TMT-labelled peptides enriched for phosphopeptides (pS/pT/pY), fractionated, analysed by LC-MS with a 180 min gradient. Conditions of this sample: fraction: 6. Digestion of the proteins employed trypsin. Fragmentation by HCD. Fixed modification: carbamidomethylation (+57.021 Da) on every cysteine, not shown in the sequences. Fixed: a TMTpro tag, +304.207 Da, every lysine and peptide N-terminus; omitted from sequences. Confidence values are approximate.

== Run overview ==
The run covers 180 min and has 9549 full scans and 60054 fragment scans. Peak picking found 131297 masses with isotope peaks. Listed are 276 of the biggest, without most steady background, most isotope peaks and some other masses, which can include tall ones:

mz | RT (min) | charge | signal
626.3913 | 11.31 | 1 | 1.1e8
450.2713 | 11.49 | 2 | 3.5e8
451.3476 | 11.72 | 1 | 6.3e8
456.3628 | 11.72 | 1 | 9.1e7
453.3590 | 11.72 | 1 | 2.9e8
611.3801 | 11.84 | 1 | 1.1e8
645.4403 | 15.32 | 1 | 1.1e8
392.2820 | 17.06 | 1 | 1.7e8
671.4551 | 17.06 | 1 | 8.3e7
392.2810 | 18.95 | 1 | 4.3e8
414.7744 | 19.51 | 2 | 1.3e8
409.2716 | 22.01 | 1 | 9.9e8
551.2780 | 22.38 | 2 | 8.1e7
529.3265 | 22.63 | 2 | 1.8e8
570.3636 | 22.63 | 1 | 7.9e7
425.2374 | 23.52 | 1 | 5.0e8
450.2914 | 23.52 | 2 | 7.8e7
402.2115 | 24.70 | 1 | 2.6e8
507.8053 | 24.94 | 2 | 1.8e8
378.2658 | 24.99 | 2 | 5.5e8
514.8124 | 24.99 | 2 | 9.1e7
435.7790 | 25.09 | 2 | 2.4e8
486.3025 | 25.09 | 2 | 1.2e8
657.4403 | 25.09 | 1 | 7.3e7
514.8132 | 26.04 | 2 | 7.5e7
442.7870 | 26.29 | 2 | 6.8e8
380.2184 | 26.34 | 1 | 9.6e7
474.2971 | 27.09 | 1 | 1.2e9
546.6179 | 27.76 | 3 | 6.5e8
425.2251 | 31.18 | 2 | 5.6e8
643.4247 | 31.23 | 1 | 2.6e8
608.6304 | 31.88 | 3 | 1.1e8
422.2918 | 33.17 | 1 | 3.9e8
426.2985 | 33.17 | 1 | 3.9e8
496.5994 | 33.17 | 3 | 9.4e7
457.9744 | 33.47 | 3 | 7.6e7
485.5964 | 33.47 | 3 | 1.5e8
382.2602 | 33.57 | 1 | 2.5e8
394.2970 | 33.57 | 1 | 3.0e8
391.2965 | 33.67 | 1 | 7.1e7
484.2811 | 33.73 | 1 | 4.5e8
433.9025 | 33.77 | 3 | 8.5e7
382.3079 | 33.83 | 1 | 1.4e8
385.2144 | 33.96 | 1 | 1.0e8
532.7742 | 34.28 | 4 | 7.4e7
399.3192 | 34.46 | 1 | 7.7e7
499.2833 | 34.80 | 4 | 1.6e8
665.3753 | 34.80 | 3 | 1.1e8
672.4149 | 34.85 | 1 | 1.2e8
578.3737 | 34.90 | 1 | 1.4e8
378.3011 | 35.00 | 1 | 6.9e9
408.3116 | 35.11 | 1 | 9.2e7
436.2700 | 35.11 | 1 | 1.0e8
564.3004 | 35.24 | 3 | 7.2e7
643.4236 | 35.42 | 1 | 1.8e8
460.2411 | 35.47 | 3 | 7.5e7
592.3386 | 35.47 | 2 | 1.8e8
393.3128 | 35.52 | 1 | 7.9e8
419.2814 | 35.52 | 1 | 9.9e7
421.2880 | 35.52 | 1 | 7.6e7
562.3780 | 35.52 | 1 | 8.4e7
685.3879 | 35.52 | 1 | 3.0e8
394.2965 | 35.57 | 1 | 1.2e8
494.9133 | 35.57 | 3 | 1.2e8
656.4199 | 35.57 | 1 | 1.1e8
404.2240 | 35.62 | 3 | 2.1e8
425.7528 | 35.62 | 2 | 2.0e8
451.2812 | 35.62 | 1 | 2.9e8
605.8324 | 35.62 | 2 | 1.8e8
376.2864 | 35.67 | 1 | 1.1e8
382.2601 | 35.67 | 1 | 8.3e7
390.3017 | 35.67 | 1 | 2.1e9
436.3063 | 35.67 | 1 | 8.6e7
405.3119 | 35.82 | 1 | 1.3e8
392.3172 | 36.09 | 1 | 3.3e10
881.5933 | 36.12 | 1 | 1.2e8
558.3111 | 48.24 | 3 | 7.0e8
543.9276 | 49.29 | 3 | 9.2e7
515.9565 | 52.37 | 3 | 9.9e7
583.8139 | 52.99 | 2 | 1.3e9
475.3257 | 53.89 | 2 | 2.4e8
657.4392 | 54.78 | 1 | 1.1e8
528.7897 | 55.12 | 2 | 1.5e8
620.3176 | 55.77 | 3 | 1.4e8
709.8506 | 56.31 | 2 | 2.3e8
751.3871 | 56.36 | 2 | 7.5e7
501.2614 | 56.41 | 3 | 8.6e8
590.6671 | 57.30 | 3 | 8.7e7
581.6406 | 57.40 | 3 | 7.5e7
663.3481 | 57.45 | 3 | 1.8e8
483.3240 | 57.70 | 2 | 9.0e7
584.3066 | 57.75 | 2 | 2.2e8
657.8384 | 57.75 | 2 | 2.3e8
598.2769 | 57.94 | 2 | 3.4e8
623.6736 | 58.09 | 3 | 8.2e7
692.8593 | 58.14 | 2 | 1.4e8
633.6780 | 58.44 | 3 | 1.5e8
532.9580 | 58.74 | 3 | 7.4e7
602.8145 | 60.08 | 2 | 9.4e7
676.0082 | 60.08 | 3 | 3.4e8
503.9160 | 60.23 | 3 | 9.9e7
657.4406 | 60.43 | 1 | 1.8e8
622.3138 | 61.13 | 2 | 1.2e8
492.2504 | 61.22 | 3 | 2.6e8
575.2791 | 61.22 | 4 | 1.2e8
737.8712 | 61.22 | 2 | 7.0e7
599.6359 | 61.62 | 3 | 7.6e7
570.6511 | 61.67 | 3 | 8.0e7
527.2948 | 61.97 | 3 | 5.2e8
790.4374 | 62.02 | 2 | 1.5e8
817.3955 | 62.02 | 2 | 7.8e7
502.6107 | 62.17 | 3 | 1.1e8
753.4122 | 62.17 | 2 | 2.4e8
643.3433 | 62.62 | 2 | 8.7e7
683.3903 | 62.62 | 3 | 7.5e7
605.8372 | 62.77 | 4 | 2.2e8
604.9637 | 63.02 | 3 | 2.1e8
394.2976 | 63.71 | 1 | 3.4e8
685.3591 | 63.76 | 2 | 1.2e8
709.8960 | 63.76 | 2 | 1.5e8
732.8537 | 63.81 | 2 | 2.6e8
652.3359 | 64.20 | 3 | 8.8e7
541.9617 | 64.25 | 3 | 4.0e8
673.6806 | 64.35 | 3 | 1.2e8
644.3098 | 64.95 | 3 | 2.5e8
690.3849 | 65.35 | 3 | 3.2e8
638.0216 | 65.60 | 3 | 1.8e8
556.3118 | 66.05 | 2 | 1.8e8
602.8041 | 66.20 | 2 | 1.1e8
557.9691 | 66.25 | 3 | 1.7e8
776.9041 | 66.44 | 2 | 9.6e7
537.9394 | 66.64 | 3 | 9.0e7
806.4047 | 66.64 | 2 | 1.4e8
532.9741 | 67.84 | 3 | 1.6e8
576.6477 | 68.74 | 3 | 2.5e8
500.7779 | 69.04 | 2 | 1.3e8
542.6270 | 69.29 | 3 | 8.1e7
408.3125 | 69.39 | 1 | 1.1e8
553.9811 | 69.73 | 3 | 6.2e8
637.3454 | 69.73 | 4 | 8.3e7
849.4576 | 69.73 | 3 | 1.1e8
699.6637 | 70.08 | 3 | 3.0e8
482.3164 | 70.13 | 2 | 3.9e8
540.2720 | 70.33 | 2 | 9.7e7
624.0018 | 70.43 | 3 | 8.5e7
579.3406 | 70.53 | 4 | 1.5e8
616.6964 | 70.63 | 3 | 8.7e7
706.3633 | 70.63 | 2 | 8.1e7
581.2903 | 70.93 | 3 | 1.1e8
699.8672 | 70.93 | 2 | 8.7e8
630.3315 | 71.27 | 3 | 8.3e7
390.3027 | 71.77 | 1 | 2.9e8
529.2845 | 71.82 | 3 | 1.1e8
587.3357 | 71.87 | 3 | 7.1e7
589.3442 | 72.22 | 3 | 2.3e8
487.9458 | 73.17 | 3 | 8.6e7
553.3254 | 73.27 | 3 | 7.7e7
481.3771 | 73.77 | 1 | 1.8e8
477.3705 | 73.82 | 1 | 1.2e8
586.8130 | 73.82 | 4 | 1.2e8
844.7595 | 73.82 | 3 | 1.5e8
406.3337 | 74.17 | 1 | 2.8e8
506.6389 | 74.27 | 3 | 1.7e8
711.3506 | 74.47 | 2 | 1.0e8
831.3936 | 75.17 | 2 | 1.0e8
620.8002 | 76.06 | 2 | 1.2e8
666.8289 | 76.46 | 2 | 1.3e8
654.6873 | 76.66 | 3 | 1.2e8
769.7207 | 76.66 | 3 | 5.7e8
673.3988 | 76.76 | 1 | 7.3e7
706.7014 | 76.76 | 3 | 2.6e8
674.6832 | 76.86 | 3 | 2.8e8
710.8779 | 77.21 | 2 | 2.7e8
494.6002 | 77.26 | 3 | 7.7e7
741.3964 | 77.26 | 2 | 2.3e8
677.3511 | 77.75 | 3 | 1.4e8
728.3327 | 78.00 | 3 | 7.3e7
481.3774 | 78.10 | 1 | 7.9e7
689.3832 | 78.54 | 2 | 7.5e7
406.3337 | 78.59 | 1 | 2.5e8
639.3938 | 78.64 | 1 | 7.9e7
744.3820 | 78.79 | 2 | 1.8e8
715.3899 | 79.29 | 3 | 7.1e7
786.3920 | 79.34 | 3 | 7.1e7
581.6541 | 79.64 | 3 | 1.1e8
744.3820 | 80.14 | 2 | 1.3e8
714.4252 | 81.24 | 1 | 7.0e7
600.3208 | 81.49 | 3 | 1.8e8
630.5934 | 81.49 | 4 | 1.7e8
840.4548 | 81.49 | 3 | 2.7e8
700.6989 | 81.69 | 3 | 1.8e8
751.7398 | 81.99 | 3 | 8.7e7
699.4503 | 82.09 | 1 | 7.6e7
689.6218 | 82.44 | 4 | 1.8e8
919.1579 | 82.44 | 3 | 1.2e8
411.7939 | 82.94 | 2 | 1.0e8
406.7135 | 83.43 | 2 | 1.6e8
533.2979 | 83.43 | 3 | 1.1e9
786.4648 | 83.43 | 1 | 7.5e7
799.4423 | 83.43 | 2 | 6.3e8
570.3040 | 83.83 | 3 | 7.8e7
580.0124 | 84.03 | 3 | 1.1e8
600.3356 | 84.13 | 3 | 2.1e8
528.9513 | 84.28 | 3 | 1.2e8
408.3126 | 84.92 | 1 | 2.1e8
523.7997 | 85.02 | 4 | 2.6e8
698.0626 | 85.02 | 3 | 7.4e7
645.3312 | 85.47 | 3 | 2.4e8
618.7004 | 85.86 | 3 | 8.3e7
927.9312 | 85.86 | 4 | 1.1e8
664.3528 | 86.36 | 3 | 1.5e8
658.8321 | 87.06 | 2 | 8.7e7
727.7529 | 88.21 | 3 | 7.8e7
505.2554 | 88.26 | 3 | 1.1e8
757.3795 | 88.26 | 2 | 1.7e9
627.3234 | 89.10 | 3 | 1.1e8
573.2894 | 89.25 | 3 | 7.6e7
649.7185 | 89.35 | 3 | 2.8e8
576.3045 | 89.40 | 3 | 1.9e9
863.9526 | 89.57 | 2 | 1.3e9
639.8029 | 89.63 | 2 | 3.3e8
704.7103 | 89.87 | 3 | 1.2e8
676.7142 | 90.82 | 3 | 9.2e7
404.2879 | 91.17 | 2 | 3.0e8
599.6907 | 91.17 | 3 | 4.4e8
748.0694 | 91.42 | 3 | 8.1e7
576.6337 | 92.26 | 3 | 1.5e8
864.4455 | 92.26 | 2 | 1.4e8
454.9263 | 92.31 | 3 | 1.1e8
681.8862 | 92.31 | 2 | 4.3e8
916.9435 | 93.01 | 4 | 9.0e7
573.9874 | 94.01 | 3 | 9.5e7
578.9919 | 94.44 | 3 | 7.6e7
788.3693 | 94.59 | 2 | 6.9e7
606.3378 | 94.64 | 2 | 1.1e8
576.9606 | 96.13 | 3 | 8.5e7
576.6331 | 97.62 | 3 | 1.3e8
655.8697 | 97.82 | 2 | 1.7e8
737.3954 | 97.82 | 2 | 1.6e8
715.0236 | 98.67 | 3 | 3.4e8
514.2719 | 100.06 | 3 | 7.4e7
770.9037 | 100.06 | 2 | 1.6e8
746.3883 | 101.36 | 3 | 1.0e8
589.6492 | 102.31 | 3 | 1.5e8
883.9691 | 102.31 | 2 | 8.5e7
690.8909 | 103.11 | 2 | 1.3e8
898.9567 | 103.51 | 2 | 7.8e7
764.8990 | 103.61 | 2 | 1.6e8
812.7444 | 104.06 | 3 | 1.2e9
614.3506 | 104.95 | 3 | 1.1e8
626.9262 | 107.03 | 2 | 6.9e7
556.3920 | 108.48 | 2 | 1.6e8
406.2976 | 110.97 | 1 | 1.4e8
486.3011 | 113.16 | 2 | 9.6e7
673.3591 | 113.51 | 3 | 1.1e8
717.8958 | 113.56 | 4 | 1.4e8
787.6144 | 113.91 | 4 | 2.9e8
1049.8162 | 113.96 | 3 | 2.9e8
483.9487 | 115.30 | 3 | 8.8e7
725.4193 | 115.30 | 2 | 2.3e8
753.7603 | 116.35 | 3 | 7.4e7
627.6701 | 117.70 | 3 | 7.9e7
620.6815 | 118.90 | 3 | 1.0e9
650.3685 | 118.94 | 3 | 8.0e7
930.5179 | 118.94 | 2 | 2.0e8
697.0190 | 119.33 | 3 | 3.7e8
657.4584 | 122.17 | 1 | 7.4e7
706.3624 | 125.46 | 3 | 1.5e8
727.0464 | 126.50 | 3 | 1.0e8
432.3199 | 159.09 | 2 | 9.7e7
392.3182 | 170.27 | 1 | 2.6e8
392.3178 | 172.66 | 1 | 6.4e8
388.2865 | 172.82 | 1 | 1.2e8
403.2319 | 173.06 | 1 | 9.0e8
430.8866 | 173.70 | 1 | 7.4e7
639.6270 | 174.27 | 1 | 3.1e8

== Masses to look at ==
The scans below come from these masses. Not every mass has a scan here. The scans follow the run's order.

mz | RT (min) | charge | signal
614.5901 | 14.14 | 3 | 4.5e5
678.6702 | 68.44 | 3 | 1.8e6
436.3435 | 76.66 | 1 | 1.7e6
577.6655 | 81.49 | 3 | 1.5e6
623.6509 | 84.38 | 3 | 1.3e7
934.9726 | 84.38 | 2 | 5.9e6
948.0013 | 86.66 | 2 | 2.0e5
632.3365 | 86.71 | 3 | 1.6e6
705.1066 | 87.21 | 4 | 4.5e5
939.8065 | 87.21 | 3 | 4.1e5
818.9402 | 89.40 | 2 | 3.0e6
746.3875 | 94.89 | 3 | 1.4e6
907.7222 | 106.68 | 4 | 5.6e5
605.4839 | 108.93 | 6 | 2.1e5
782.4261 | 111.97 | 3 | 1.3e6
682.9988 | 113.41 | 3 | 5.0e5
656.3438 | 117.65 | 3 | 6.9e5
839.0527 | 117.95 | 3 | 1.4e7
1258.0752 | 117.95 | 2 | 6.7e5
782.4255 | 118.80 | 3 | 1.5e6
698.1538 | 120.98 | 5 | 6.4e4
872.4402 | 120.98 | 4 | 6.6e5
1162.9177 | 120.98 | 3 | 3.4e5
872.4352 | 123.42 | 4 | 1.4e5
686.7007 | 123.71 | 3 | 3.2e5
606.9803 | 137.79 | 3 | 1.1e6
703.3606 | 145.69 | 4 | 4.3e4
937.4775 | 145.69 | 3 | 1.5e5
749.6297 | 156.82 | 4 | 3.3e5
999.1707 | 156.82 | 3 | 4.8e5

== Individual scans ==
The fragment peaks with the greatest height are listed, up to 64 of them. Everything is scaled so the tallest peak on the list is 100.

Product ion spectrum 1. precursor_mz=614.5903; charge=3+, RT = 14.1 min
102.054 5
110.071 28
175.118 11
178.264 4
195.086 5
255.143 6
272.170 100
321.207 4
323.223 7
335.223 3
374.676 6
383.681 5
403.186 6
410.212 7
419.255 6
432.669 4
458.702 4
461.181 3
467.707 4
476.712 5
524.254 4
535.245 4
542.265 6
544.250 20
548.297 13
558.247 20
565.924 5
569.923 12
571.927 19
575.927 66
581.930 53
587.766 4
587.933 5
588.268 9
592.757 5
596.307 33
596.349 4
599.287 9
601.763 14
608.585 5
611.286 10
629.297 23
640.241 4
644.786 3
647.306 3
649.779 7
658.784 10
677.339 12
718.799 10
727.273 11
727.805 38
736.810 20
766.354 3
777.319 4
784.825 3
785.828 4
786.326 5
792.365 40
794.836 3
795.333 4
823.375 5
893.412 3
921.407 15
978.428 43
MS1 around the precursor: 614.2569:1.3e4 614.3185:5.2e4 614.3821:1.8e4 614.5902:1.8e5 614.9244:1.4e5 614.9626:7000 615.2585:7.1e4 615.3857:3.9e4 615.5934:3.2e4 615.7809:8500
Proposed peptides:
  NEEDEGHSNSS[Phospho]PR	good
Peak labels:
272.17 → y_2
581.93 → prec-H3PO4+++
978.43 → b_6
792.37 → b_4
110.07 → imm. H
629.30 → y_6-H3PO4
558.25 → b_7++
736.81 → b_11-H3PO4++
921.41 → b_5
601.76 → b_8++
548.30 → b_2
677.34 → b_3
175.12 → y_1
727.27 → y_6
658.78 → b_9++
649.78 → b_9-H2O++
255.14 → y_2-NH3
542.27 → y_5-H3PO4
419.26 → b_1
102.05 → imm. E
608.59 → prec-H2O+++
195.09 → GH internal
383.68 → y_7-H3PO4++
476.71 → y_9-H3PO4++
592.76 → b_8-H2O++
823.38 → y_8-H3PO4
640.24 → y_5
432.67 → y_7++
461.18 → y_8++
893.41 → a_5
766.35 → y_7-H3PO4

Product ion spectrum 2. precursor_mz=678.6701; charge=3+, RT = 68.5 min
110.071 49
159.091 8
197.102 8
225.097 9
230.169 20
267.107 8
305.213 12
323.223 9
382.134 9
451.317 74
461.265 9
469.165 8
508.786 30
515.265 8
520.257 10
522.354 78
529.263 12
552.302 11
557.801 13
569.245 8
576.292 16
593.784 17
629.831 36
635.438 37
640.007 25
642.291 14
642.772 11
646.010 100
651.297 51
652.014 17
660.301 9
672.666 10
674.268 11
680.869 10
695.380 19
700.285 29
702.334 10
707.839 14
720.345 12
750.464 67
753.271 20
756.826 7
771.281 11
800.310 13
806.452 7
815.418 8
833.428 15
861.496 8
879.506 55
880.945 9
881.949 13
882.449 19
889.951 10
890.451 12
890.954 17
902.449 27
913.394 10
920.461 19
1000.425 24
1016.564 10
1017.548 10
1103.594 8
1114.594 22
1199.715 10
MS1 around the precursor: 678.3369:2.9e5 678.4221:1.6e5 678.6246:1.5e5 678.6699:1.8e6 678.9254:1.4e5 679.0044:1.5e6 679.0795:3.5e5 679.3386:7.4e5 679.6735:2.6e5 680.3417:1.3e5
Proposed peptides:
  S[Phospho]SDGSLSHEDLAK	fair
  SS[Phospho]DGSLSHEDLAK	speculative
The peaks do not settle the modification site.
Peak labels (best match):
646.01 → prec-H3PO4+++
522.35 → y_2
451.32 → y_1
750.46 → y_4
879.51 → y_5
651.30 → b_10-H3PO4++
110.07 → imm. H
635.44 → y_3
508.79 → y_6++
700.29 → b_10++
1000.43 → b_7-H2O
920.46 → b_7-H3PO4
593.78 → b_9-H3PO4++
576.29 → b_3-H3PO4
833.43 → b_6-H3PO4
707.84 → b_11-H3PO4++
800.31 → b_5-H2O
720.35 → b_5-H3PO4
305.21 → cleaved tag
529.26 → b_8-H3PO4++
674.27 → b_3
642.77 → b_9++
552.30 → y_7++
680.87 → y_10++
913.39 → b_6-H2O
1016.56 → y_6
672.67 → prec-H2O+++
225.10 → SH internal
461.27 → b_2-H3PO4
382.13 → HED internal
569.25 → b_8-H2O++
861.50 → y_5-H2O
1103.59 → y_7
469.17 → SHED internal
267.11 → HE internal
197.10 → SH-CO internal
756.83 → b_11++

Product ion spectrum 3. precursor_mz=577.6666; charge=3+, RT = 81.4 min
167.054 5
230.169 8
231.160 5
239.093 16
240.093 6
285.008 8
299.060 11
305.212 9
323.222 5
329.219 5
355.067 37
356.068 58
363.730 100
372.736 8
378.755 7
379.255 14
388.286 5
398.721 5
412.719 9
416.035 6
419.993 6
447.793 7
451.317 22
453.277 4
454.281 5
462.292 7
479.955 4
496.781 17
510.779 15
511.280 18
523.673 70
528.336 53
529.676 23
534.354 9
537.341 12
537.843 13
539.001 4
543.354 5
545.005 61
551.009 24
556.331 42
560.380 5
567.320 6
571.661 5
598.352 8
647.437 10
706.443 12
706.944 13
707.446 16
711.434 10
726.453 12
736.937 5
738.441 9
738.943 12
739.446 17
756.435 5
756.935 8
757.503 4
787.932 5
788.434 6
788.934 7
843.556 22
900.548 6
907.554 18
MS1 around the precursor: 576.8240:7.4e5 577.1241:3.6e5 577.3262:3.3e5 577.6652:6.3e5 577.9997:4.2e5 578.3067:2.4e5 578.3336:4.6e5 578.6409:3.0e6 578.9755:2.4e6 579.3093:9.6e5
Proposed peptides:
  RVPS[Phospho]PVLM[Oxidation]K	firm
Peak labels:
363.73 → b_4-H3PO4++
545.01 → prec-H3PO4+++
556.33 → prec-CH4SO+++
843.56 → y_5-CH4SO
451.32 → y_1
511.28 → b_6++ M+1
907.55 → y_5
510.78 → b_6++
726.45 → b_4-H3PO4
711.43 → y_3
647.44 → y_3-CH4SO
305.21 → cleaved tag
412.72 → b_4++
534.35 → y_2-CH4SO
598.35 → y_2
567.32 → b_7++
571.66 → prec-H2O+++
329.22 → b_3++
543.35 → b_2-NH3
454.28 → y_5++
231.16 → b_1++
560.38 → b_2

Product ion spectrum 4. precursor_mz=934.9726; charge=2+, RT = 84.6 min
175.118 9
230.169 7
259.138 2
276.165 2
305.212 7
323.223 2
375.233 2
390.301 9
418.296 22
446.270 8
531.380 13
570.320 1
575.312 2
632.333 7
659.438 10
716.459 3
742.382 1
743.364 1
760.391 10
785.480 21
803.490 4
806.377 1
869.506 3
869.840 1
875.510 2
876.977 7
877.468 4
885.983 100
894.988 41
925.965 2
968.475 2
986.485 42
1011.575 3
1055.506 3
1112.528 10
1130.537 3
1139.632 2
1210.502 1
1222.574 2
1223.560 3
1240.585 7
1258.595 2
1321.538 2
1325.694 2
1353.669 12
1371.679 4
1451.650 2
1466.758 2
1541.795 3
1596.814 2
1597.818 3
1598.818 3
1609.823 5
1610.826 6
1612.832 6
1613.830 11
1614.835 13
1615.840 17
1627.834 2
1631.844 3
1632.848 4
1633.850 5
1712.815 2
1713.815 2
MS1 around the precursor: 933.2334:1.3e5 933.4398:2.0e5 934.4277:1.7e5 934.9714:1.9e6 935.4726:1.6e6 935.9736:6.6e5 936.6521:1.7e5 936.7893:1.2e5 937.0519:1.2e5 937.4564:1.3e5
Proposed peptides:
  LLQGS[Phospho]PEQGEAVTR	firm
Peak labels:
885.98 → prec-H3PO4++
986.49 → y_9
418.30 → b_1
785.48 → b_5-H3PO4
531.38 → b_2
1353.67 → y_13-H3PO4
659.44 → b_3
760.39 → y_7
1112.53 → y_11-H3PO4
390.30 → a_1
175.12 → y_1
446.27 → y_4
1240.59 → y_12-H3PO4
632.33 → y_6
305.21 → cleaved tag
1011.58 → b_7-H3PO4
1055.51 → y_10-H3PO4
716.46 → b_4
925.97 → prec-H2O++
968.48 → y_9-H2O
276.17 → y_2
1325.69 → b_10-H3PO4
1139.63 → b_8-H3PO4
259.14 → y_2-NH3
1451.65 → y_13
575.31 → y_5
1321.54 → y_12-NH3
375.23 → y_3
742.38 → y_7-H2O
1210.50 → y_11
743.36 → y_7-NH3

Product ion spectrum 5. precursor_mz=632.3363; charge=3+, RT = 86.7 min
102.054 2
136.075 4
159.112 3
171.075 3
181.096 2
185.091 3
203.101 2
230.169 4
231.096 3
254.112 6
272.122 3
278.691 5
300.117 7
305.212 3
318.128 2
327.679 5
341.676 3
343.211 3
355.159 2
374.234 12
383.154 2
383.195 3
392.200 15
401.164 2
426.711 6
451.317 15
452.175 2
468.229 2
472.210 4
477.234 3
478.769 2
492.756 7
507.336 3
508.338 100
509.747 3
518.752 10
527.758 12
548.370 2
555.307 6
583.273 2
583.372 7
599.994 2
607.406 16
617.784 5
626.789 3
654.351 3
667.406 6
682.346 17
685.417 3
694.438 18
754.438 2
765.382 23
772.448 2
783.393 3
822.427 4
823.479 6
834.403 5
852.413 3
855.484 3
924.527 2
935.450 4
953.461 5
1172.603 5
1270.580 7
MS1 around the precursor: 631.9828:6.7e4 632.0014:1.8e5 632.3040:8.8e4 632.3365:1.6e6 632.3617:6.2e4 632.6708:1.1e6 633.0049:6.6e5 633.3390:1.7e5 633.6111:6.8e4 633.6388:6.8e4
Proposed peptides:
  S[Phospho]PLTSTTESVGK	firm
Peak labels:
508.34 → y_2
765.38 → b_4-H2O
694.44 → y_4
682.35 → b_3
607.41 → y_3
451.32 → y_1
300.12 → TES-H2O internal
1270.58 → b_9-H2O
823.48 → y_5
953.46 → b_6-H2O
472.21 → b_1
185.09 → TT-H2O internal
654.35 → a_3
852.41 → b_5-H2O
783.39 → b_4
305.21 → cleaved tag
231.10 → TE internal
685.42 → b_4-H3PO4
924.53 → y_6
203.10 → TT internal
772.45 → b_5-H3PO4
102.05 → imm. E
318.13 → TES internal

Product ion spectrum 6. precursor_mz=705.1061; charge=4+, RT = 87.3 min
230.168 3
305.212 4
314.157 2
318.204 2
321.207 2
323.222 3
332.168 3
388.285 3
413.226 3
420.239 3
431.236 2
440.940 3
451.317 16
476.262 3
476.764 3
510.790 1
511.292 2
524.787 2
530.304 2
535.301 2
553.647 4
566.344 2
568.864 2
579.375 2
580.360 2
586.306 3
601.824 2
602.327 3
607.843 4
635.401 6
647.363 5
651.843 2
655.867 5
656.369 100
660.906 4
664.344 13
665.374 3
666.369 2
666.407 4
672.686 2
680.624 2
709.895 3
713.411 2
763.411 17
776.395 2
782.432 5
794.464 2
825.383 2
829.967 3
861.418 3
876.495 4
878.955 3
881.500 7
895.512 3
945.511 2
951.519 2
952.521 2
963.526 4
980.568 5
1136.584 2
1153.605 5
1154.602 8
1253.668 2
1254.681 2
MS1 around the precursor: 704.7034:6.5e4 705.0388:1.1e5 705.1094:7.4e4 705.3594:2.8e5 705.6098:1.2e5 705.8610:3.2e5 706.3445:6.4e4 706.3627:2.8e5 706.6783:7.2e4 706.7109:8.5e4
Proposed peptides:
  TEEVLSPDGS[Phospho]PSKS[Phospho]PSK	good
Peak labels:
763.41 → b_4
451.32 → y_1
664.34 → b_3
635.40 → y_3
876.50 → b_5
660.91 → y_7-H3PO4++
305.21 → cleaved tag
963.53 → b_6
878.96 → y_11-H3PO4++
709.90 → y_7++
535.30 → b_2
568.86 → y_5-H3PO4++
318.20 → y_3++
945.51 → b_6-H2O

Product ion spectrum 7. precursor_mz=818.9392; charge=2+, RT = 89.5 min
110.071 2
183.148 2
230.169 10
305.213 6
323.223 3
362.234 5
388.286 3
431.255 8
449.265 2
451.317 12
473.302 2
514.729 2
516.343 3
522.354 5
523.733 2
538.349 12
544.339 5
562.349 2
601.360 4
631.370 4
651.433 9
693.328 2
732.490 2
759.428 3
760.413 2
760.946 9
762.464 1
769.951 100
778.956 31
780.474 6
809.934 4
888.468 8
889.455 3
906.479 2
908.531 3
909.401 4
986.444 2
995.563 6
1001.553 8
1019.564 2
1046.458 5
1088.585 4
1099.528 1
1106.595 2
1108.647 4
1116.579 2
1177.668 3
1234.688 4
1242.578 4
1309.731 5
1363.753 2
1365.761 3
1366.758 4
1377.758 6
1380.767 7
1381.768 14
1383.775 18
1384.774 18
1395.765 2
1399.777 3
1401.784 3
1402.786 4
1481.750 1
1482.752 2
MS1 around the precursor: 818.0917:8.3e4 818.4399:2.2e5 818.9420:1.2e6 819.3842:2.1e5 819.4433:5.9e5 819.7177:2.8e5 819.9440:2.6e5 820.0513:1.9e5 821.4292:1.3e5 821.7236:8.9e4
Proposed peptides:
  GS[Phospho]LSQELSK	fair
  GSLS[Phospho]QELSK	speculative
The peaks do not settle the modification site.
Peak labels (best match):
769.95 → prec-H3PO4++
538.35 → y_2
451.32 → y_1
651.43 → y_3
431.26 → b_2-H3PO4
888.47 → b_6-H3PO4
1001.55 → b_7-H3PO4
305.21 → cleaved tag
995.56 → y_6
780.47 → y_4
544.34 → b_3-H3PO4
362.23 → b_1
631.37 → b_4-H3PO4
809.93 → prec-H2O++
1108.65 → y_7
1088.59 → b_8-H3PO4
908.53 → y_5
1177.67 → y_8-H3PO4
759.43 → b_5-H3PO4
986.44 → b_6
762.46 → y_4-H2O
1099.53 → b_7

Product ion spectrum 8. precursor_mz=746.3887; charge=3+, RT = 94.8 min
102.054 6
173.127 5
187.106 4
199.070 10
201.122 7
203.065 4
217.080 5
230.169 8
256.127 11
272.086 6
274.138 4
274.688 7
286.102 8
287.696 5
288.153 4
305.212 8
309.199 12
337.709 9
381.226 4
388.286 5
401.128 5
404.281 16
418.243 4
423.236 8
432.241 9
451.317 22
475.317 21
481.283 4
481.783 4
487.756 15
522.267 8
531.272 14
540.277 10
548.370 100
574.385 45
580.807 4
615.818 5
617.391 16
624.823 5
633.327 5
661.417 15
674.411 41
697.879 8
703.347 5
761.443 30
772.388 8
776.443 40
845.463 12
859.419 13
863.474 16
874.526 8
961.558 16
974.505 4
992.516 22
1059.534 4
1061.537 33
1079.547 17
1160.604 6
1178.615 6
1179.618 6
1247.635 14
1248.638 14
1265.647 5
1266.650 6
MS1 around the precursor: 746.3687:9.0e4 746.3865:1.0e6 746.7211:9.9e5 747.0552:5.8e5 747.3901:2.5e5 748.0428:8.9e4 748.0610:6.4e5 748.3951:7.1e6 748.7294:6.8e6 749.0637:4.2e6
Proposed peptides:
  VAVSDSESVSLSGS[Phospho]PK	firm
Peak labels:
548.37 → y_2
574.39 → b_3
674.41 → y_4-H3PO4
776.44 → b_5
1061.54 → b_8-H2O
761.44 → y_5-H3PO4
992.52 → b_7
451.32 → y_1
475.32 → b_2
1079.55 → b_8
863.47 → b_6
617.39 → y_3-H3PO4
961.56 → y_7-H3PO4
404.28 → b_1
661.42 → b_4
1248.64 → b_10-H2O M+1
1247.64 → b_10-H2O
859.42 → y_5
309.20 → y_3-H3PO4++
845.46 → b_6-H2O
256.13 → SVS-H2O internal
199.07 → SE-H2O internal
337.71 → y_4-H3PO4++
874.53 → y_6-H3PO4
305.21 → cleaved tag
772.39 → y_4
274.69 → y_2++
201.12 → SL internal
1179.62 → b_9 M+1
1160.60 → b_9-H2O
1266.65 → b_10 M+1
102.05 → imm. E
1178.62 → b_9
173.13 → SL-CO internal
217.08 → SE internal
1265.65 → b_10
203.07 → SD internal
1059.53 → y_7
974.51 → b_7-H2O
187.11 → VS internal
481.78 → y_7-H3PO4++ M+1
381.23 → y_5-H3PO4++
288.15 → SLS internal
481.28 → y_7-H3PO4++
274.14 → SVS internal

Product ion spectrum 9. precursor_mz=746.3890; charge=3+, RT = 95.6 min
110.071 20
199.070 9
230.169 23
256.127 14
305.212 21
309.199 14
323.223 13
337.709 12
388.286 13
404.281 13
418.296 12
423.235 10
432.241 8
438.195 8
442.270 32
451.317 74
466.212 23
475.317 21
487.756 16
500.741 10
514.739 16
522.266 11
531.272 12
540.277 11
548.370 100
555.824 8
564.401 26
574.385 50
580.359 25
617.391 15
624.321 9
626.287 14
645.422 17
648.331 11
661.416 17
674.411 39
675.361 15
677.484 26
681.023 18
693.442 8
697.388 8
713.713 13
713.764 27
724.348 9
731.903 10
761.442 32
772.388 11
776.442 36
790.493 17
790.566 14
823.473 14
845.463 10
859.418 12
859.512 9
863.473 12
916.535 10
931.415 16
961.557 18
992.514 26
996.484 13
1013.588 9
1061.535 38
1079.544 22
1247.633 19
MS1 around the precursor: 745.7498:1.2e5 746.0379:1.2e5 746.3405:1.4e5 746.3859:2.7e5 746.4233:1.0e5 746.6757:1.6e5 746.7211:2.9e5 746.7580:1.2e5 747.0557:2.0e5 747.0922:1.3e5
The same precursor as scan 8. Recurring here: that scan's b_5, b_6, b_7, b_8, y_1, y_2, y_4 and y_5.
Proposed peptides:
  VAVSDSESVSLSGS[Phospho]PK	firm
Peak labels:
548.37 → y_2
451.32 → y_1
574.39 → b_3
674.41 → y_4-H3PO4
1061.54 → b_8-H2O
776.44 → b_5
761.44 → y_5-H3PO4
992.51 → b_7
1079.54 → b_8
305.21 → cleaved tag
475.32 → b_2
1247.63 → b_10-H2O
961.56 → y_7-H3PO4
661.42 → b_4
617.39 → y_3-H3PO4
309.20 → y_3-H3PO4++
404.28 → b_1
859.42 → y_5
863.47 → b_6
337.71 → y_4-H3PO4++
772.39 → y_4
845.46 → b_6-H2O

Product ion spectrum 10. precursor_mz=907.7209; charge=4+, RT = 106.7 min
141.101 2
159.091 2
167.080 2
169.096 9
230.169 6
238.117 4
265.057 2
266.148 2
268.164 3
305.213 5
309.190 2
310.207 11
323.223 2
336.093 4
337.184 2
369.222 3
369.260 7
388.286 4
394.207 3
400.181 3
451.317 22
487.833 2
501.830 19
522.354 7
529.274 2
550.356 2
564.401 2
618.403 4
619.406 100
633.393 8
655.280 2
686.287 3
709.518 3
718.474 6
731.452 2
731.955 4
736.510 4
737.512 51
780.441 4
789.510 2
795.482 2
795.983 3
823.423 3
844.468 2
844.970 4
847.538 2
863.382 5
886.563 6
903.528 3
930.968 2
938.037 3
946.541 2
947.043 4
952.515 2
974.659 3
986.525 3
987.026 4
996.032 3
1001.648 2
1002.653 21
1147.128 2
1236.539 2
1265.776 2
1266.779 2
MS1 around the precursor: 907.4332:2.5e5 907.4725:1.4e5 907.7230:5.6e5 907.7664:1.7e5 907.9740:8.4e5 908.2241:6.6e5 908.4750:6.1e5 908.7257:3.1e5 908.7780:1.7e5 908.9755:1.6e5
Proposed peptides:
  KPPAPPS[Phospho]PVQSQSPSTNWS[Phospho]PAVPAK	tentative
  KPPAPPS[Phospho]PVQSQS[Phospho]PSTNWSPAVPAK	speculative
  KPPAPPS[Phospho]PVQSQSPS[Phospho]TNWSPAVPAK	speculative
The peaks do not settle the modification site.
Peak labels (best match):
619.41 → y_3
737.51 → b_1
451.32 → y_1
1002.65 → b_4
501.83 → b_4++
310.21 → y_3++
169.10 → PA internal
633.39 → b_7-H3PO4++
522.35 → y_2
369.26 → b_1++
886.56 → y_6
718.47 → y_4
305.21 → cleaved tag
987.03 → b_13-NH3++
780.44 → b_9++
844.97 → b_10++ M+1
731.96 → b_9-H3PO4++ M+1
336.09 → S[Phospho]PA internal
709.52 → a_1
986.53 → b_13-H2O++
268.16 → PAV internal
795.98 → b_10-H3PO4++ M+1
974.66 → a_4
686.29 → PPS[Phospho]PVQ internal
400.18 → SQSP internal
141.10 → PA-CO internal
844.47 → b_10++
731.45 → b_9-H3PO4++
159.09 → imm. W
789.51 → y_5
1266.78 → b_7-H3PO4 M+1
795.48 → b_10-H3PO4++
1265.78 → b_7-H3PO4
550.36 → b_5++
266.15 → PPA internal
265.06 → PS[Phospho] internal
946.54 → b_13-H3PO4++

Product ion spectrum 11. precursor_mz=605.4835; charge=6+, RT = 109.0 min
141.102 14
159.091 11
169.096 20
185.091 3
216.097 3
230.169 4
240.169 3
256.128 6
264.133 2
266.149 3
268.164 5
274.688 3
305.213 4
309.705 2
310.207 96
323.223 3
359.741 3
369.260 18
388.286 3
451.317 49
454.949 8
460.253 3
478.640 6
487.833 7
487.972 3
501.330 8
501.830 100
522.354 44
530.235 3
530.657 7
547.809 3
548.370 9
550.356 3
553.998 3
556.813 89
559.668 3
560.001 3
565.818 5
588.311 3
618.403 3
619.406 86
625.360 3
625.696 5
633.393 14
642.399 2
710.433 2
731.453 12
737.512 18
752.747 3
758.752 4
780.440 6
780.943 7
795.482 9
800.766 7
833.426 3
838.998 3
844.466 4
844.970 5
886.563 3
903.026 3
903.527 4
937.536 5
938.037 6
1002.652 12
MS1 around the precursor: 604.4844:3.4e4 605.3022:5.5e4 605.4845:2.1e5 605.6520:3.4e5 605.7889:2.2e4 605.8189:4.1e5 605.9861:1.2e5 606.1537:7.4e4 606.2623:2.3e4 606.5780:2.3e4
Proposed peptides:
  KPPAPPS[Phospho]PVQSQSPSTNWS[Phospho]PAVPAK	fair
  KPPAPPS[Phospho]PVQSQS[Phospho]PSTNWSPAVPAK	speculative
  KPPAPPS[Phospho]PVQSQSPS[Phospho]TNWSPAVPAK	speculative
The peaks do not settle the modification site.
Peak labels (best match):
501.83 → b_4++
310.21 → y_3++
619.41 → y_3
451.32 → y_1
522.35 → y_2
169.10 → PA internal
369.26 → b_1++
737.51 → b_1
633.39 → b_7-H3PO4++
141.10 → PA-CO internal
731.45 → b_9-H3PO4++
1002.65 → b_4
159.09 → imm. W
795.48 → b_10-H3PO4++
780.94 → b_9++ M+1
780.44 → b_9++
844.97 → b_10++ M+1
268.16 → PAV internal
844.47 → b_10++
903.53 → b_12-H3PO4++ M+1
305.21 → cleaved tag
185.09 → SP internal
886.56 → y_6
359.74 → y_4++
550.36 → b_5++
460.25 → PPAPP internal
839.00 → b_11-H3PO4++
216.10 → QS internal
266.15 → PPA internal
903.03 → b_12-H3PO4++

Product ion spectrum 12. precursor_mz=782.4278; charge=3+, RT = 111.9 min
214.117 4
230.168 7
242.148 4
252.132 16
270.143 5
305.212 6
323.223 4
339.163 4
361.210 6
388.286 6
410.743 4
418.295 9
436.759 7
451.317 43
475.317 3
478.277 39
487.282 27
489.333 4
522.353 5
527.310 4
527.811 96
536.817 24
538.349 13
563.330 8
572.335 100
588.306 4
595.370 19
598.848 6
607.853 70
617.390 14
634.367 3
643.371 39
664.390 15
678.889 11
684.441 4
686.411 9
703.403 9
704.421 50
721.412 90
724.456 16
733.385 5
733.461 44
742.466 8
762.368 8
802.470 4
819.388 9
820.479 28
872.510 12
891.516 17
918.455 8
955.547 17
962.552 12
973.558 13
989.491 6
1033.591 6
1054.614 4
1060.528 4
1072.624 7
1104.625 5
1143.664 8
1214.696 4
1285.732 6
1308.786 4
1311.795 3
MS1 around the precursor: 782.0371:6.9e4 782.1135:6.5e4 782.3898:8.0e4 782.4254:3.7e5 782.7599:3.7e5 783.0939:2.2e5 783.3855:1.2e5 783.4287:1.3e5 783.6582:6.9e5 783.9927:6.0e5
Proposed peptides:
  LAGASPATVAAAAAVGS[Phospho]GSK	firm
Peak labels:
721.41 → y_5-H3PO4
704.42 → b_5
451.32 → y_1
820.48 → y_6-H3PO4
595.37 → y_3
891.52 → y_7-H3PO4
955.55 → b_8-H2O
252.13 → PAT-H2O internal
664.39 → y_4-H3PO4
617.39 → b_4
538.35 → y_2
973.56 → b_8
872.51 → b_7
962.55 → y_8-H3PO4
686.41 → b_5-H2O
418.30 → b_1
819.39 → y_5
1143.66 → b_10
762.37 → y_4
918.46 → y_6
1072.62 → b_9
361.21 → y_5-H3PO4++
989.49 → y_7
305.21 → cleaved tag
1033.59 → y_9-H3PO4
1285.73 → b_12
1104.63 → y_10-H3PO4
270.14 → PAT internal
1214.70 → b_11
1060.53 → y_8
214.12 → AAA internal
489.33 → b_2
410.74 → y_6-H3PO4++
1054.61 → b_9-H2O
242.15 → VAA internal

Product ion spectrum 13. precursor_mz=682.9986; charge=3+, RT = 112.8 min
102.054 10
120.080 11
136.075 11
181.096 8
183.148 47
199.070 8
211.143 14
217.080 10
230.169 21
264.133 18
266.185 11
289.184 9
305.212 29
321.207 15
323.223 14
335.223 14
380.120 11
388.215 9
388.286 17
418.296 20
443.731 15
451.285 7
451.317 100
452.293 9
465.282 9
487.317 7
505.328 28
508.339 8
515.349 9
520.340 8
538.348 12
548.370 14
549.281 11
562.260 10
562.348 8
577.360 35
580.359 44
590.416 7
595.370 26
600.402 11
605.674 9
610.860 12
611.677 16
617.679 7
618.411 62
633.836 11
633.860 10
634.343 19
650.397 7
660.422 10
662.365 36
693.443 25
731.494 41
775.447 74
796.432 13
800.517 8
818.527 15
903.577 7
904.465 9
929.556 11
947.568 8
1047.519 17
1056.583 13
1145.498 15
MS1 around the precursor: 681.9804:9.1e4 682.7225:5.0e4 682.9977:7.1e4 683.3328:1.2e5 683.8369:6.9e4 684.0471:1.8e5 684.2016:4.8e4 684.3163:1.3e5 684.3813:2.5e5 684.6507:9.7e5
Proposed peptides: none found

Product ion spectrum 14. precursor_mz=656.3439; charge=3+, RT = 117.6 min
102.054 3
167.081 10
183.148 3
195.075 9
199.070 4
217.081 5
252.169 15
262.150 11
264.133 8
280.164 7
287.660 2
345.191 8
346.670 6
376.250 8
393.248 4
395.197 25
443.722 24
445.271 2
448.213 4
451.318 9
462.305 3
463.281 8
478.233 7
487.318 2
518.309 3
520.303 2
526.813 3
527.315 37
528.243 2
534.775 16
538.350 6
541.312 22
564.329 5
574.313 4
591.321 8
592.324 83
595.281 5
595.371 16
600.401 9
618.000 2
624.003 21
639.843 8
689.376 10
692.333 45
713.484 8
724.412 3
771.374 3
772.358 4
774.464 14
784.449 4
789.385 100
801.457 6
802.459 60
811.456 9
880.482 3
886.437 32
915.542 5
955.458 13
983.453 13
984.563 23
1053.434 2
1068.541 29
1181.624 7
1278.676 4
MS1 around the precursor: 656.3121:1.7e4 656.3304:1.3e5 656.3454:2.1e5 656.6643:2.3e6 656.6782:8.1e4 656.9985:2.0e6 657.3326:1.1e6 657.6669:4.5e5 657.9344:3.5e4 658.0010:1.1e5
Proposed peptides:
  LS[Phospho]IISEESEGSK	fair
Peak labels:
595.37 → y_3
811.46 → b_4
600.40 → b_3-H3PO4
451.32 → y_1
713.48 → b_4-H3PO4
538.35 → y_2
102.05 → imm. E
880.48 → b_5-H2O
724.41 → y_4
487.32 → b_2-H3PO4

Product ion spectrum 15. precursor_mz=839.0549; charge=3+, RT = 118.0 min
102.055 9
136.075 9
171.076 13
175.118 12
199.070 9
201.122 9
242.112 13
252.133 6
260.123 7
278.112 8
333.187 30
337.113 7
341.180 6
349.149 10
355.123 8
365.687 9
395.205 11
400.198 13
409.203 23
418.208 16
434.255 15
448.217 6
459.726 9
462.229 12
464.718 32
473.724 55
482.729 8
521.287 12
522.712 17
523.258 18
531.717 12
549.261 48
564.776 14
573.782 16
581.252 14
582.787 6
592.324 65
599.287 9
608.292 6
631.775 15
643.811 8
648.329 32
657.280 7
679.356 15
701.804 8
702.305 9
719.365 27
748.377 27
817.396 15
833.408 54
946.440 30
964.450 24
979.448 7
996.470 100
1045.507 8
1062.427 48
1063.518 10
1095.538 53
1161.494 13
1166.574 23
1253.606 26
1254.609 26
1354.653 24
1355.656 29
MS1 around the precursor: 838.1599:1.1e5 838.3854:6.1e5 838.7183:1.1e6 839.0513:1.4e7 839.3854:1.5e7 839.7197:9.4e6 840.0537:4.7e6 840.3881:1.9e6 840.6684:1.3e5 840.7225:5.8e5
Proposed peptides:
  ESASS[Phospho]SEVTSAVYNAVSEGTR	fair
  ESASSS[Phospho]EVTSAVYNAVSEGTR	speculative
The peaks do not settle the modification site.
Peak labels (best match):
996.47 → y_9
592.32 → b_3
833.41 → y_8
1095.54 → y_10
549.26 → y_5
1062.43 → b_7
648.33 → y_6
333.19 → y_3
1355.66 → y_13 M+1
719.37 → y_7
748.38 → b_5-H3PO4
1254.61 → y_12 M+1
1253.61 → y_12
964.45 → b_7-H3PO4
1354.65 → y_13
1166.57 → y_11
434.26 → b_1
679.36 → b_4
1161.49 → b_8
242.11 → TSA-H2O internal
175.12 → y_1
521.29 → b_2
462.23 → y_4
1063.52 → b_8-H3PO4
349.15 → YNA internal
201.12 → VT internal
102.06 → imm. E
136.08 → imm. Y
278.11 → YN internal
979.45 → y_9-NH3
260.12 → TSA internal
448.22 → AVYN internal

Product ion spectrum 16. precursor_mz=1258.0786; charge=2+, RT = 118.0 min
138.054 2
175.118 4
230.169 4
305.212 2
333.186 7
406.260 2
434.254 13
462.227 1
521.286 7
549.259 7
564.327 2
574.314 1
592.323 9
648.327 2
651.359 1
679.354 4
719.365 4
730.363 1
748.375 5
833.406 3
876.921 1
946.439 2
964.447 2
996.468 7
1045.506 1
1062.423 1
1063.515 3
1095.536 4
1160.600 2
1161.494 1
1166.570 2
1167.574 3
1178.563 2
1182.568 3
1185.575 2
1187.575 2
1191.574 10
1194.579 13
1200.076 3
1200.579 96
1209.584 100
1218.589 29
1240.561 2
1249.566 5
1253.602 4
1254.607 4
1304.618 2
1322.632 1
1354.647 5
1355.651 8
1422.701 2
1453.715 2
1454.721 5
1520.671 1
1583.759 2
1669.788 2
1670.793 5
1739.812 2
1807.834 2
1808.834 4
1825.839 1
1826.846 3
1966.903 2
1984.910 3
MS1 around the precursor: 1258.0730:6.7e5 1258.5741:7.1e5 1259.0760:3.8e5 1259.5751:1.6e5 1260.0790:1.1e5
Proposed peptides:
  ESASS[Phospho]SEVTSAVYNAVSEGTR	good
Peak labels:
434.25 → b_1
592.32 → b_3
1355.65 → y_13 M+1
333.19 → y_3
521.29 → b_2
549.26 → y_5
996.47 → y_9
1354.65 → y_13
748.38 → b_5-H3PO4
1249.57 → prec-NH3++
1254.61 → y_12 M+1
1253.60 → y_12
175.12 → y_1
719.37 → y_7
1095.54 → y_10
679.35 → b_4
833.41 → y_8
1167.57 → y_11 M+1
1063.52 → b_8-H3PO4
1166.57 → y_11
964.45 → b_7-H3PO4
406.26 → a_1
1453.72 → y_14
564.33 → a_3
1669.79 → y_16
305.21 → cleaved tag
648.33 → y_6
1161.49 → b_8
462.23 → y_4
574.31 → b_3-H2O
651.36 → a_4
1062.42 → b_7
1322.63 → b_11-H3PO4
1825.84 → y_18-H3PO4

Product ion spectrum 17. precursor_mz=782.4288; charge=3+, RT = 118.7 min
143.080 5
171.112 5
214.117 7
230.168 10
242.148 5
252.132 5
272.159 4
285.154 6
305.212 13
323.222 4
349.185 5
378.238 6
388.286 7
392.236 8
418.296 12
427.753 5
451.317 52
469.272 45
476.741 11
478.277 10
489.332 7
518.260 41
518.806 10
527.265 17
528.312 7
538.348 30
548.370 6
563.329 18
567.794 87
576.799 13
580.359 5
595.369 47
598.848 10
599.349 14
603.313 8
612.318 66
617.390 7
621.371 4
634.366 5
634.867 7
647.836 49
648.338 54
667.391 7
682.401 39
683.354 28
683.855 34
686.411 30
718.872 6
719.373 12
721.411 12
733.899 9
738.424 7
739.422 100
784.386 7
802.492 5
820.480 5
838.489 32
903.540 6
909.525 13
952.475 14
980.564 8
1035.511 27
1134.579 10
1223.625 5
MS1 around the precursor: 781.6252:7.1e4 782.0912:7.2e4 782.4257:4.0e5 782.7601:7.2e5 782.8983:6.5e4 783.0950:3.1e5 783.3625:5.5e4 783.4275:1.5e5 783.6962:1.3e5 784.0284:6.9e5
Same precursor as scan 12, but 7 min later. A modification may sit on another residue here, which would move the fragments between the two sites. Shared peaks include that scan's b_1, b_2, b_4, y_1, y_2 and y_3.
Proposed peptides:
  LAGAS[Phospho]PATVAAAAAVGSGSK	firm
Peak labels:
739.42 → y_5
451.32 → y_1
595.37 → y_3
682.40 → y_4
838.49 → y_6
538.35 → y_2
686.41 → b_5-H3PO4
1035.51 → b_8-H2O
952.48 → b_7
909.53 → y_7
305.21 → cleaved tag
418.30 → b_1
721.41 → y_5-H2O
1134.58 → b_9-H2O
980.56 → y_8
214.12 → AAA internal
617.39 → b_4
489.33 → b_2
784.39 → b_5
285.15 → AAAA internal
1223.63 → b_10
242.15 → VAA internal
820.48 → y_6-H2O
272.16 → ATV internal

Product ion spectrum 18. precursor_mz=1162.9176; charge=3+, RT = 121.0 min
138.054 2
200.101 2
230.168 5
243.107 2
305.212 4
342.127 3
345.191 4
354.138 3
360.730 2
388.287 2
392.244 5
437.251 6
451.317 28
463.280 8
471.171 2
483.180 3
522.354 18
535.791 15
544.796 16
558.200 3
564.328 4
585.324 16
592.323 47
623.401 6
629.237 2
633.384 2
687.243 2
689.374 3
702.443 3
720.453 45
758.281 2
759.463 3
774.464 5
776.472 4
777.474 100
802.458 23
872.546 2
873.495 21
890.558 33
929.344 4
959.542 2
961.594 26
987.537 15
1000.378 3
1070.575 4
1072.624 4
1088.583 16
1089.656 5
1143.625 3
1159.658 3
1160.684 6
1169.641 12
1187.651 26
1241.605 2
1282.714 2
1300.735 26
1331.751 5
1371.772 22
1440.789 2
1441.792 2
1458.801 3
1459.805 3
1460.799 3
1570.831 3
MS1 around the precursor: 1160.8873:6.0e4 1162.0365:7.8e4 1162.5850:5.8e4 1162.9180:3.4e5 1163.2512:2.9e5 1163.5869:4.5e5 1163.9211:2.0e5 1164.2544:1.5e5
Proposed peptides:
  SAEPLANTVLASET[Phospho]EEEGNAQALGPTAK	good
  SAEPLANTVLAS[Phospho]ETEEEGNAQALGPTAK	speculative
The peaks do not settle the modification site.
Peak labels (best match):
777.47 → y_5
592.32 → b_3
720.45 → y_4
890.56 → y_6
451.32 → y_1
1187.65 → b_9
961.59 → y_7
1300.74 → b_10
802.46 → b_5
1371.77 → b_11
873.50 → b_6
522.35 → y_2
1088.58 → b_8
987.54 → b_7
1169.64 → b_9-H2O
463.28 → b_2
623.40 → y_3
1160.68 → y_9
1331.75 → y_11
1089.66 → y_8
774.46 → a_5
392.24 → b_1
1070.58 → b_8-H2O
564.33 → a_3
305.21 → cleaved tag
1072.62 → y_8-NH3
689.37 → b_4
759.46 → y_5-H2O
1159.66 → a_9
1460.80 → y_12
1459.81 → b_12 M+1
1458.80 → b_12
702.44 → y_4-H2O
1570.83 → b_13-NH3
872.55 → y_6-H2O
959.54 → a_7
1441.79 → b_12-H2O M+1
1440.79 → b_12-H2O
1282.71 → b_10-H2O
360.73 → y_4++
200.10 → AQ internal
243.11 → GNA internal
1241.61 → y_21-H2O++

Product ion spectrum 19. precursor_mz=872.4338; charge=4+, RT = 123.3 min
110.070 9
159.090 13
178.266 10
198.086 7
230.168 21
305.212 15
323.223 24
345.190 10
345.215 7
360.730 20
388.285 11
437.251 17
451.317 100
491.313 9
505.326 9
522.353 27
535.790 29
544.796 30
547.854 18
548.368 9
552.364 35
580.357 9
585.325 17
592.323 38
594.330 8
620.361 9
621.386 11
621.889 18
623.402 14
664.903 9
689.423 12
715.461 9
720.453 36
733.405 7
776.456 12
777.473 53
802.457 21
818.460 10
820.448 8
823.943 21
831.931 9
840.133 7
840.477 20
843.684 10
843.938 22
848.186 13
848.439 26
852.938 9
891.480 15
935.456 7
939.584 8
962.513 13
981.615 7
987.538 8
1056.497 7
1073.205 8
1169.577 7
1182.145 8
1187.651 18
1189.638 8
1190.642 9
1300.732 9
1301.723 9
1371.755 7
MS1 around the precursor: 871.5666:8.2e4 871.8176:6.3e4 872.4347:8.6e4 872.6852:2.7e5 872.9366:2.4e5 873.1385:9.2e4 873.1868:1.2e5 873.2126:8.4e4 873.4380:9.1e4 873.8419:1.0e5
Same neutral mass as scan 18, in a different charge state, but 2 min later. A modification may sit on another residue here, which would move the fragments between the two sites. Shared peaks include scan 18's b_9, b_10, y_1, y_2, y_3, y_4, y_4++ and y_5.
Proposed peptides:
  SAEPLANTVLAS[Phospho]ETEEEGNAQALGPTAK	tentative
  SAEPLANTVLASET[Phospho]EEEGNAQALGPTAK	speculative
The peaks do not settle the modification site.
Peak labels (best match):
451.32 → y_1
777.47 → y_5
592.32 → b_3
720.45 → y_4
522.35 → y_2
802.46 → b_5
360.73 → y_4++
1187.65 → b_9
305.21 → cleaved tag
623.40 → y_3
505.33 → y_2-NH3
1300.73 → b_10
987.54 → b_7

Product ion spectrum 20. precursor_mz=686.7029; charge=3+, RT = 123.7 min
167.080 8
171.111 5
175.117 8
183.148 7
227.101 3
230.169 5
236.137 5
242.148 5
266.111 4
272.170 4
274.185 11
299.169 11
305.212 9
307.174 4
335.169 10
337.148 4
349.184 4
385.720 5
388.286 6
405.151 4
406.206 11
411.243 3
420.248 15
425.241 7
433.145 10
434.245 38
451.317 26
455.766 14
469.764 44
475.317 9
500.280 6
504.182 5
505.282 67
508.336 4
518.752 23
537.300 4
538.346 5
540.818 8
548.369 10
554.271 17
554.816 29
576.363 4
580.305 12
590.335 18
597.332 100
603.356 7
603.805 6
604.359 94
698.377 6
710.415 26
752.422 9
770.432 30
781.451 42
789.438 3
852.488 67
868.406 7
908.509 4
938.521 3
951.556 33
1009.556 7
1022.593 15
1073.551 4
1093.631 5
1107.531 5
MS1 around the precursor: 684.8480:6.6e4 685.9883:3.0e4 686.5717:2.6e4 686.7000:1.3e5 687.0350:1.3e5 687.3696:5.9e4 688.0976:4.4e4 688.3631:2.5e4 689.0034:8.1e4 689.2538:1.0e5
Proposed peptides:
  GLEPS[Phospho]PAAVAALPPEVR	firm
Peak labels:
597.33 → y_5
604.36 → b_3
852.49 → y_8
781.45 → y_7
951.56 → y_9
770.43 → b_5-H3PO4
710.42 → y_6
1022.59 → y_10
580.31 → y_5-NH3
274.19 → y_2
299.17 → y_5++
433.15 → PS[Phospho]PA internal
305.21 → cleaved tag
475.32 → b_2
175.12 → y_1
868.41 → b_5
1009.56 → b_8-H3PO4
500.28 → y_4
171.11 → AV internal
242.15 → AAV internal
1107.53 → b_8
1093.63 → y_11
504.18 → PS[Phospho]PAA internal
576.36 → a_3
938.52 → b_7-H3PO4
227.10 → EP internal

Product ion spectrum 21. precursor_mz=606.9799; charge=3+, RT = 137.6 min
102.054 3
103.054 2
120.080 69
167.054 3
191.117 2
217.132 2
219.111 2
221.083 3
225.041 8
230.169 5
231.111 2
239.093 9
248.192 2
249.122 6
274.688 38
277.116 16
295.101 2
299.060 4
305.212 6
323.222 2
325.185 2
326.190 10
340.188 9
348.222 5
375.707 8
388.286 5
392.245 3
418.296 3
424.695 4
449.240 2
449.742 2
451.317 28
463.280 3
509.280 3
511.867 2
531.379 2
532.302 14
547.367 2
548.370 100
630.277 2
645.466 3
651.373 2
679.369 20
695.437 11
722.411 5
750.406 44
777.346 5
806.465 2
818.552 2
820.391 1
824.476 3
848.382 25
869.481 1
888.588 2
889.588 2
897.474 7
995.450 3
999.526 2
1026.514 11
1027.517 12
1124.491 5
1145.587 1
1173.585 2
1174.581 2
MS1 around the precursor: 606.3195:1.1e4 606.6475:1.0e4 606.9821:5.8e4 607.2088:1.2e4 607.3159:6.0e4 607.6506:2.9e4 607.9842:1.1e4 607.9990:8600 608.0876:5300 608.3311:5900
Proposed peptides:
  SAS[Phospho]FAFEFPK	firm
Peak labels:
548.37 → y_2
120.08 → imm. F
750.41 → b_5-H3PO4
274.69 → y_2++
451.32 → y_1
848.38 → b_5
679.37 → b_4-H3PO4
277.12 → FE internal
532.30 → b_3-H3PO4
1027.52 → b_7-H3PO4 M+1
695.44 → y_3
1026.51 → b_7-H3PO4
897.47 → b_6-H3PO4
249.12 → FE-CO internal
305.21 → cleaved tag
348.22 → y_3++
777.35 → b_4
1124.49 → b_7
995.45 → b_6
102.05 → imm. E
463.28 → b_2
392.25 → b_1
824.48 → y_4
219.11 → FA internal
806.47 → y_4-H2O
1174.58 → b_8-H3PO4 M+1
630.28 → b_3
1173.59 → b_8-H3PO4
191.12 → FA-CO internal
820.39 → a_5

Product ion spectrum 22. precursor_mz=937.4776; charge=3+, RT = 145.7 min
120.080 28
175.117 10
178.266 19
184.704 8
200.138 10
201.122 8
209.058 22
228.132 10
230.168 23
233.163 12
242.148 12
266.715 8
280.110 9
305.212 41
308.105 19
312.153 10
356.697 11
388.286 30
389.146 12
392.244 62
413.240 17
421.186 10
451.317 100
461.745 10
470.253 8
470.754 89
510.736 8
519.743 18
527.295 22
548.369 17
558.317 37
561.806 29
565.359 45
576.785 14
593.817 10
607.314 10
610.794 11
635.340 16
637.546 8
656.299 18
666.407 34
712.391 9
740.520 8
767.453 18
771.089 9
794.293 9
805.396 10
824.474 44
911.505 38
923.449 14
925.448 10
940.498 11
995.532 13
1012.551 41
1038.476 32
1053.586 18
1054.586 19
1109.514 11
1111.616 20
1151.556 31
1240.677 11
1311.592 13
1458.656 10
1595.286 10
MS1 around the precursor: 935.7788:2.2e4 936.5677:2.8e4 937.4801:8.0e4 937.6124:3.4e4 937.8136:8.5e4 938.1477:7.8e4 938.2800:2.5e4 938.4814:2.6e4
Proposed peptides:
  SPS[Phospho]PGLDLCFIQVTSGTTNK	good
Peak labels:
451.32 → y_1
392.24 → b_1
565.36 → y_2
824.47 → y_5
305.21 → cleaved tag
1012.55 → y_7
911.51 → y_6
558.32 → b_3-H3PO4
666.41 → y_3
1038.48 → b_7
1151.56 → b_8
120.08 → imm. F
1111.62 → y_8
308.11 → CF internal
1054.59 → b_8-H3PO4 M+1
767.45 → y_4
1053.59 → b_8-H3PO4
656.30 → b_3
923.45 → b_6
995.53 → y_7-NH3
1311.59 → b_9
242.15 → IQ internal
389.15 → DLC internal
940.50 → b_7-H3PO4
421.19 → LCF internal
1458.66 → b_10
228.13 → QV internal
200.14 → QV-CO internal
280.11 → CF-CO internal
712.39 → b_5-H3PO4
201.12 → VT internal

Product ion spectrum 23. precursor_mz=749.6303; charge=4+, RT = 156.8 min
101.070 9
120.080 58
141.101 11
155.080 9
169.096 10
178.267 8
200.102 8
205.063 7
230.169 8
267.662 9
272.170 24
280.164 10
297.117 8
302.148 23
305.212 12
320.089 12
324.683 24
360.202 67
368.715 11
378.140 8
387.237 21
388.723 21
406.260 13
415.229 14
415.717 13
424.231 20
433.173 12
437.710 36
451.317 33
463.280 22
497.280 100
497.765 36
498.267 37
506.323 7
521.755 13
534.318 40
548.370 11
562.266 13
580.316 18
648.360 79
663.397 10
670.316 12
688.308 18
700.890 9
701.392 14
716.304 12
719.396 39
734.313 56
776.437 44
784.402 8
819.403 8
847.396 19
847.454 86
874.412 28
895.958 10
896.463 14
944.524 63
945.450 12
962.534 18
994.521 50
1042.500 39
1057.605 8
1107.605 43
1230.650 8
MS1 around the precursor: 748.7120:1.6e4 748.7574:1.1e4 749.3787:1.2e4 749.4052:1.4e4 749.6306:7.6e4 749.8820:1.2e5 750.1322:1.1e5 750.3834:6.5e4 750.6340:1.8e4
Proposed peptides:
  TGANAQFLPGFLM[Oxidation]GDLPAPVT[Phospho]PQPR	firm
Peak labels:
497.28 → y_4
847.45 → b_6
648.36 → b_4
944.52 → y_9-H3PO4
120.08 → imm. F
994.52 → b_7
776.44 → y_7-H3PO4
1107.61 → b_8
534.32 → b_3
719.40 → b_5
1042.50 → y_9
437.71 → y_7++
874.41 → y_7
272.17 → y_2
302.15 → PGF internal
463.28 → b_2
388.72 → y_7-H3PO4++
580.32 → y_5-H3PO4
896.46 → y_17-H3PO4++ M+1
701.39 → b_5-H2O
415.23 → FLPG internal
562.27 → PGFLM[Oxidation] internal
406.26 → b_1
521.76 → y_9++
433.17 → LM[Oxidation]GD internal
945.45 → y_8
320.09 → M[Oxidation]GD internal
305.21 → cleaved tag
141.10 → PA-CO internal
895.96 → y_17-H3PO4++
169.10 → PA internal
101.07 → imm. Q
155.08 → PG internal
1057.61 → y_10-H3PO4
200.10 → AQ internal
378.14 → PVT[Phospho] internal
205.06 → M[Oxidation]G internal
506.32 → a_3

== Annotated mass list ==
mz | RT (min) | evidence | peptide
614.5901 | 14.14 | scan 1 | NEEDEGHSNSS[Phospho]PR
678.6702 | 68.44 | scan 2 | S[Phospho]SDGSLSHEDLAK (site uncertain)
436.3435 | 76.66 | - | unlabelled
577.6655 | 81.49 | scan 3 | RVPS[Phospho]PVLM[Oxidation]K
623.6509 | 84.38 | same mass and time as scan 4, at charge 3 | LLQGS[Phospho]PEQGEAVTR
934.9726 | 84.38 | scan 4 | LLQGS[Phospho]PEQGEAVTR
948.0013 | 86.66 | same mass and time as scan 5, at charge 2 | S[Phospho]PLTSTTESVGK
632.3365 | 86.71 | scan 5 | S[Phospho]PLTSTTESVGK
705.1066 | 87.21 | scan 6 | TEEVLSPDGS[Phospho]PSKS[Phospho]PSK
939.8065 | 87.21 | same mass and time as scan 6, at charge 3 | TEEVLSPDGS[Phospho]PSKS[Phospho]PSK
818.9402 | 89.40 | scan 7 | GS[Phospho]LSQELSK (site uncertain)
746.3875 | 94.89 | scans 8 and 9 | VAVSDSESVSLSGS[Phospho]PK
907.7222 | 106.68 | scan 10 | KPPAPPS[Phospho]PVQSQSPSTNWS[Phospho]PAVPAK (site uncertain)
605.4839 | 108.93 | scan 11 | KPPAPPS[Phospho]PVQSQSPSTNWS[Phospho]PAVPAK (site uncertain)
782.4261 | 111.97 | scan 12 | LAGASPATVAAAAAVGS[Phospho]GSK
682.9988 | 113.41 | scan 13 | unlabelled
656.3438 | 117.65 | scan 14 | LS[Phospho]IISEESEGSK (uncertain)
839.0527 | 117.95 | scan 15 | ESASS[Phospho]SEVTSAVYNAVSEGTR (site uncertain)
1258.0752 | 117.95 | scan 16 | ESASS[Phospho]SEVTSAVYNAVSEGTR
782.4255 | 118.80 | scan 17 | LAGAS[Phospho]PATVAAAAAVGSGSK
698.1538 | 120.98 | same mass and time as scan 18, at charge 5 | SAEPLANTVLASET[Phospho]EEEGNAQALGPTAK (site uncertain)
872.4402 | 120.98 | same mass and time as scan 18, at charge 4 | SAEPLANTVLASET[Phospho]EEEGNAQALGPTAK (site uncertain)
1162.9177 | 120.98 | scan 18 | SAEPLANTVLASET[Phospho]EEEGNAQALGPTAK (site uncertain)
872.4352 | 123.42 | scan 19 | SAEPLANTVLAS[Phospho]ETEEEGNAQALGPTAK (site uncertain)
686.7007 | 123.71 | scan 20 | GLEPS[Phospho]PAAVAALPPEVR
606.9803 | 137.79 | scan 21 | SAS[Phospho]FAFEFPK
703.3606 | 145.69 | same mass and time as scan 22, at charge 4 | SPS[Phospho]PGLDLCFIQVTSGTTNK
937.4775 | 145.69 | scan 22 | SPS[Phospho]PGLDLCFIQVTSGTTNK
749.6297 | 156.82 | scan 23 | TGANAQFLPGFLM[Oxidation]GDLPAPVT[Phospho]PQPR
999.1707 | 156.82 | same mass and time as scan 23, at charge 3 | TGANAQFLPGFLM[Oxidation]GDLPAPVT[Phospho]PQPR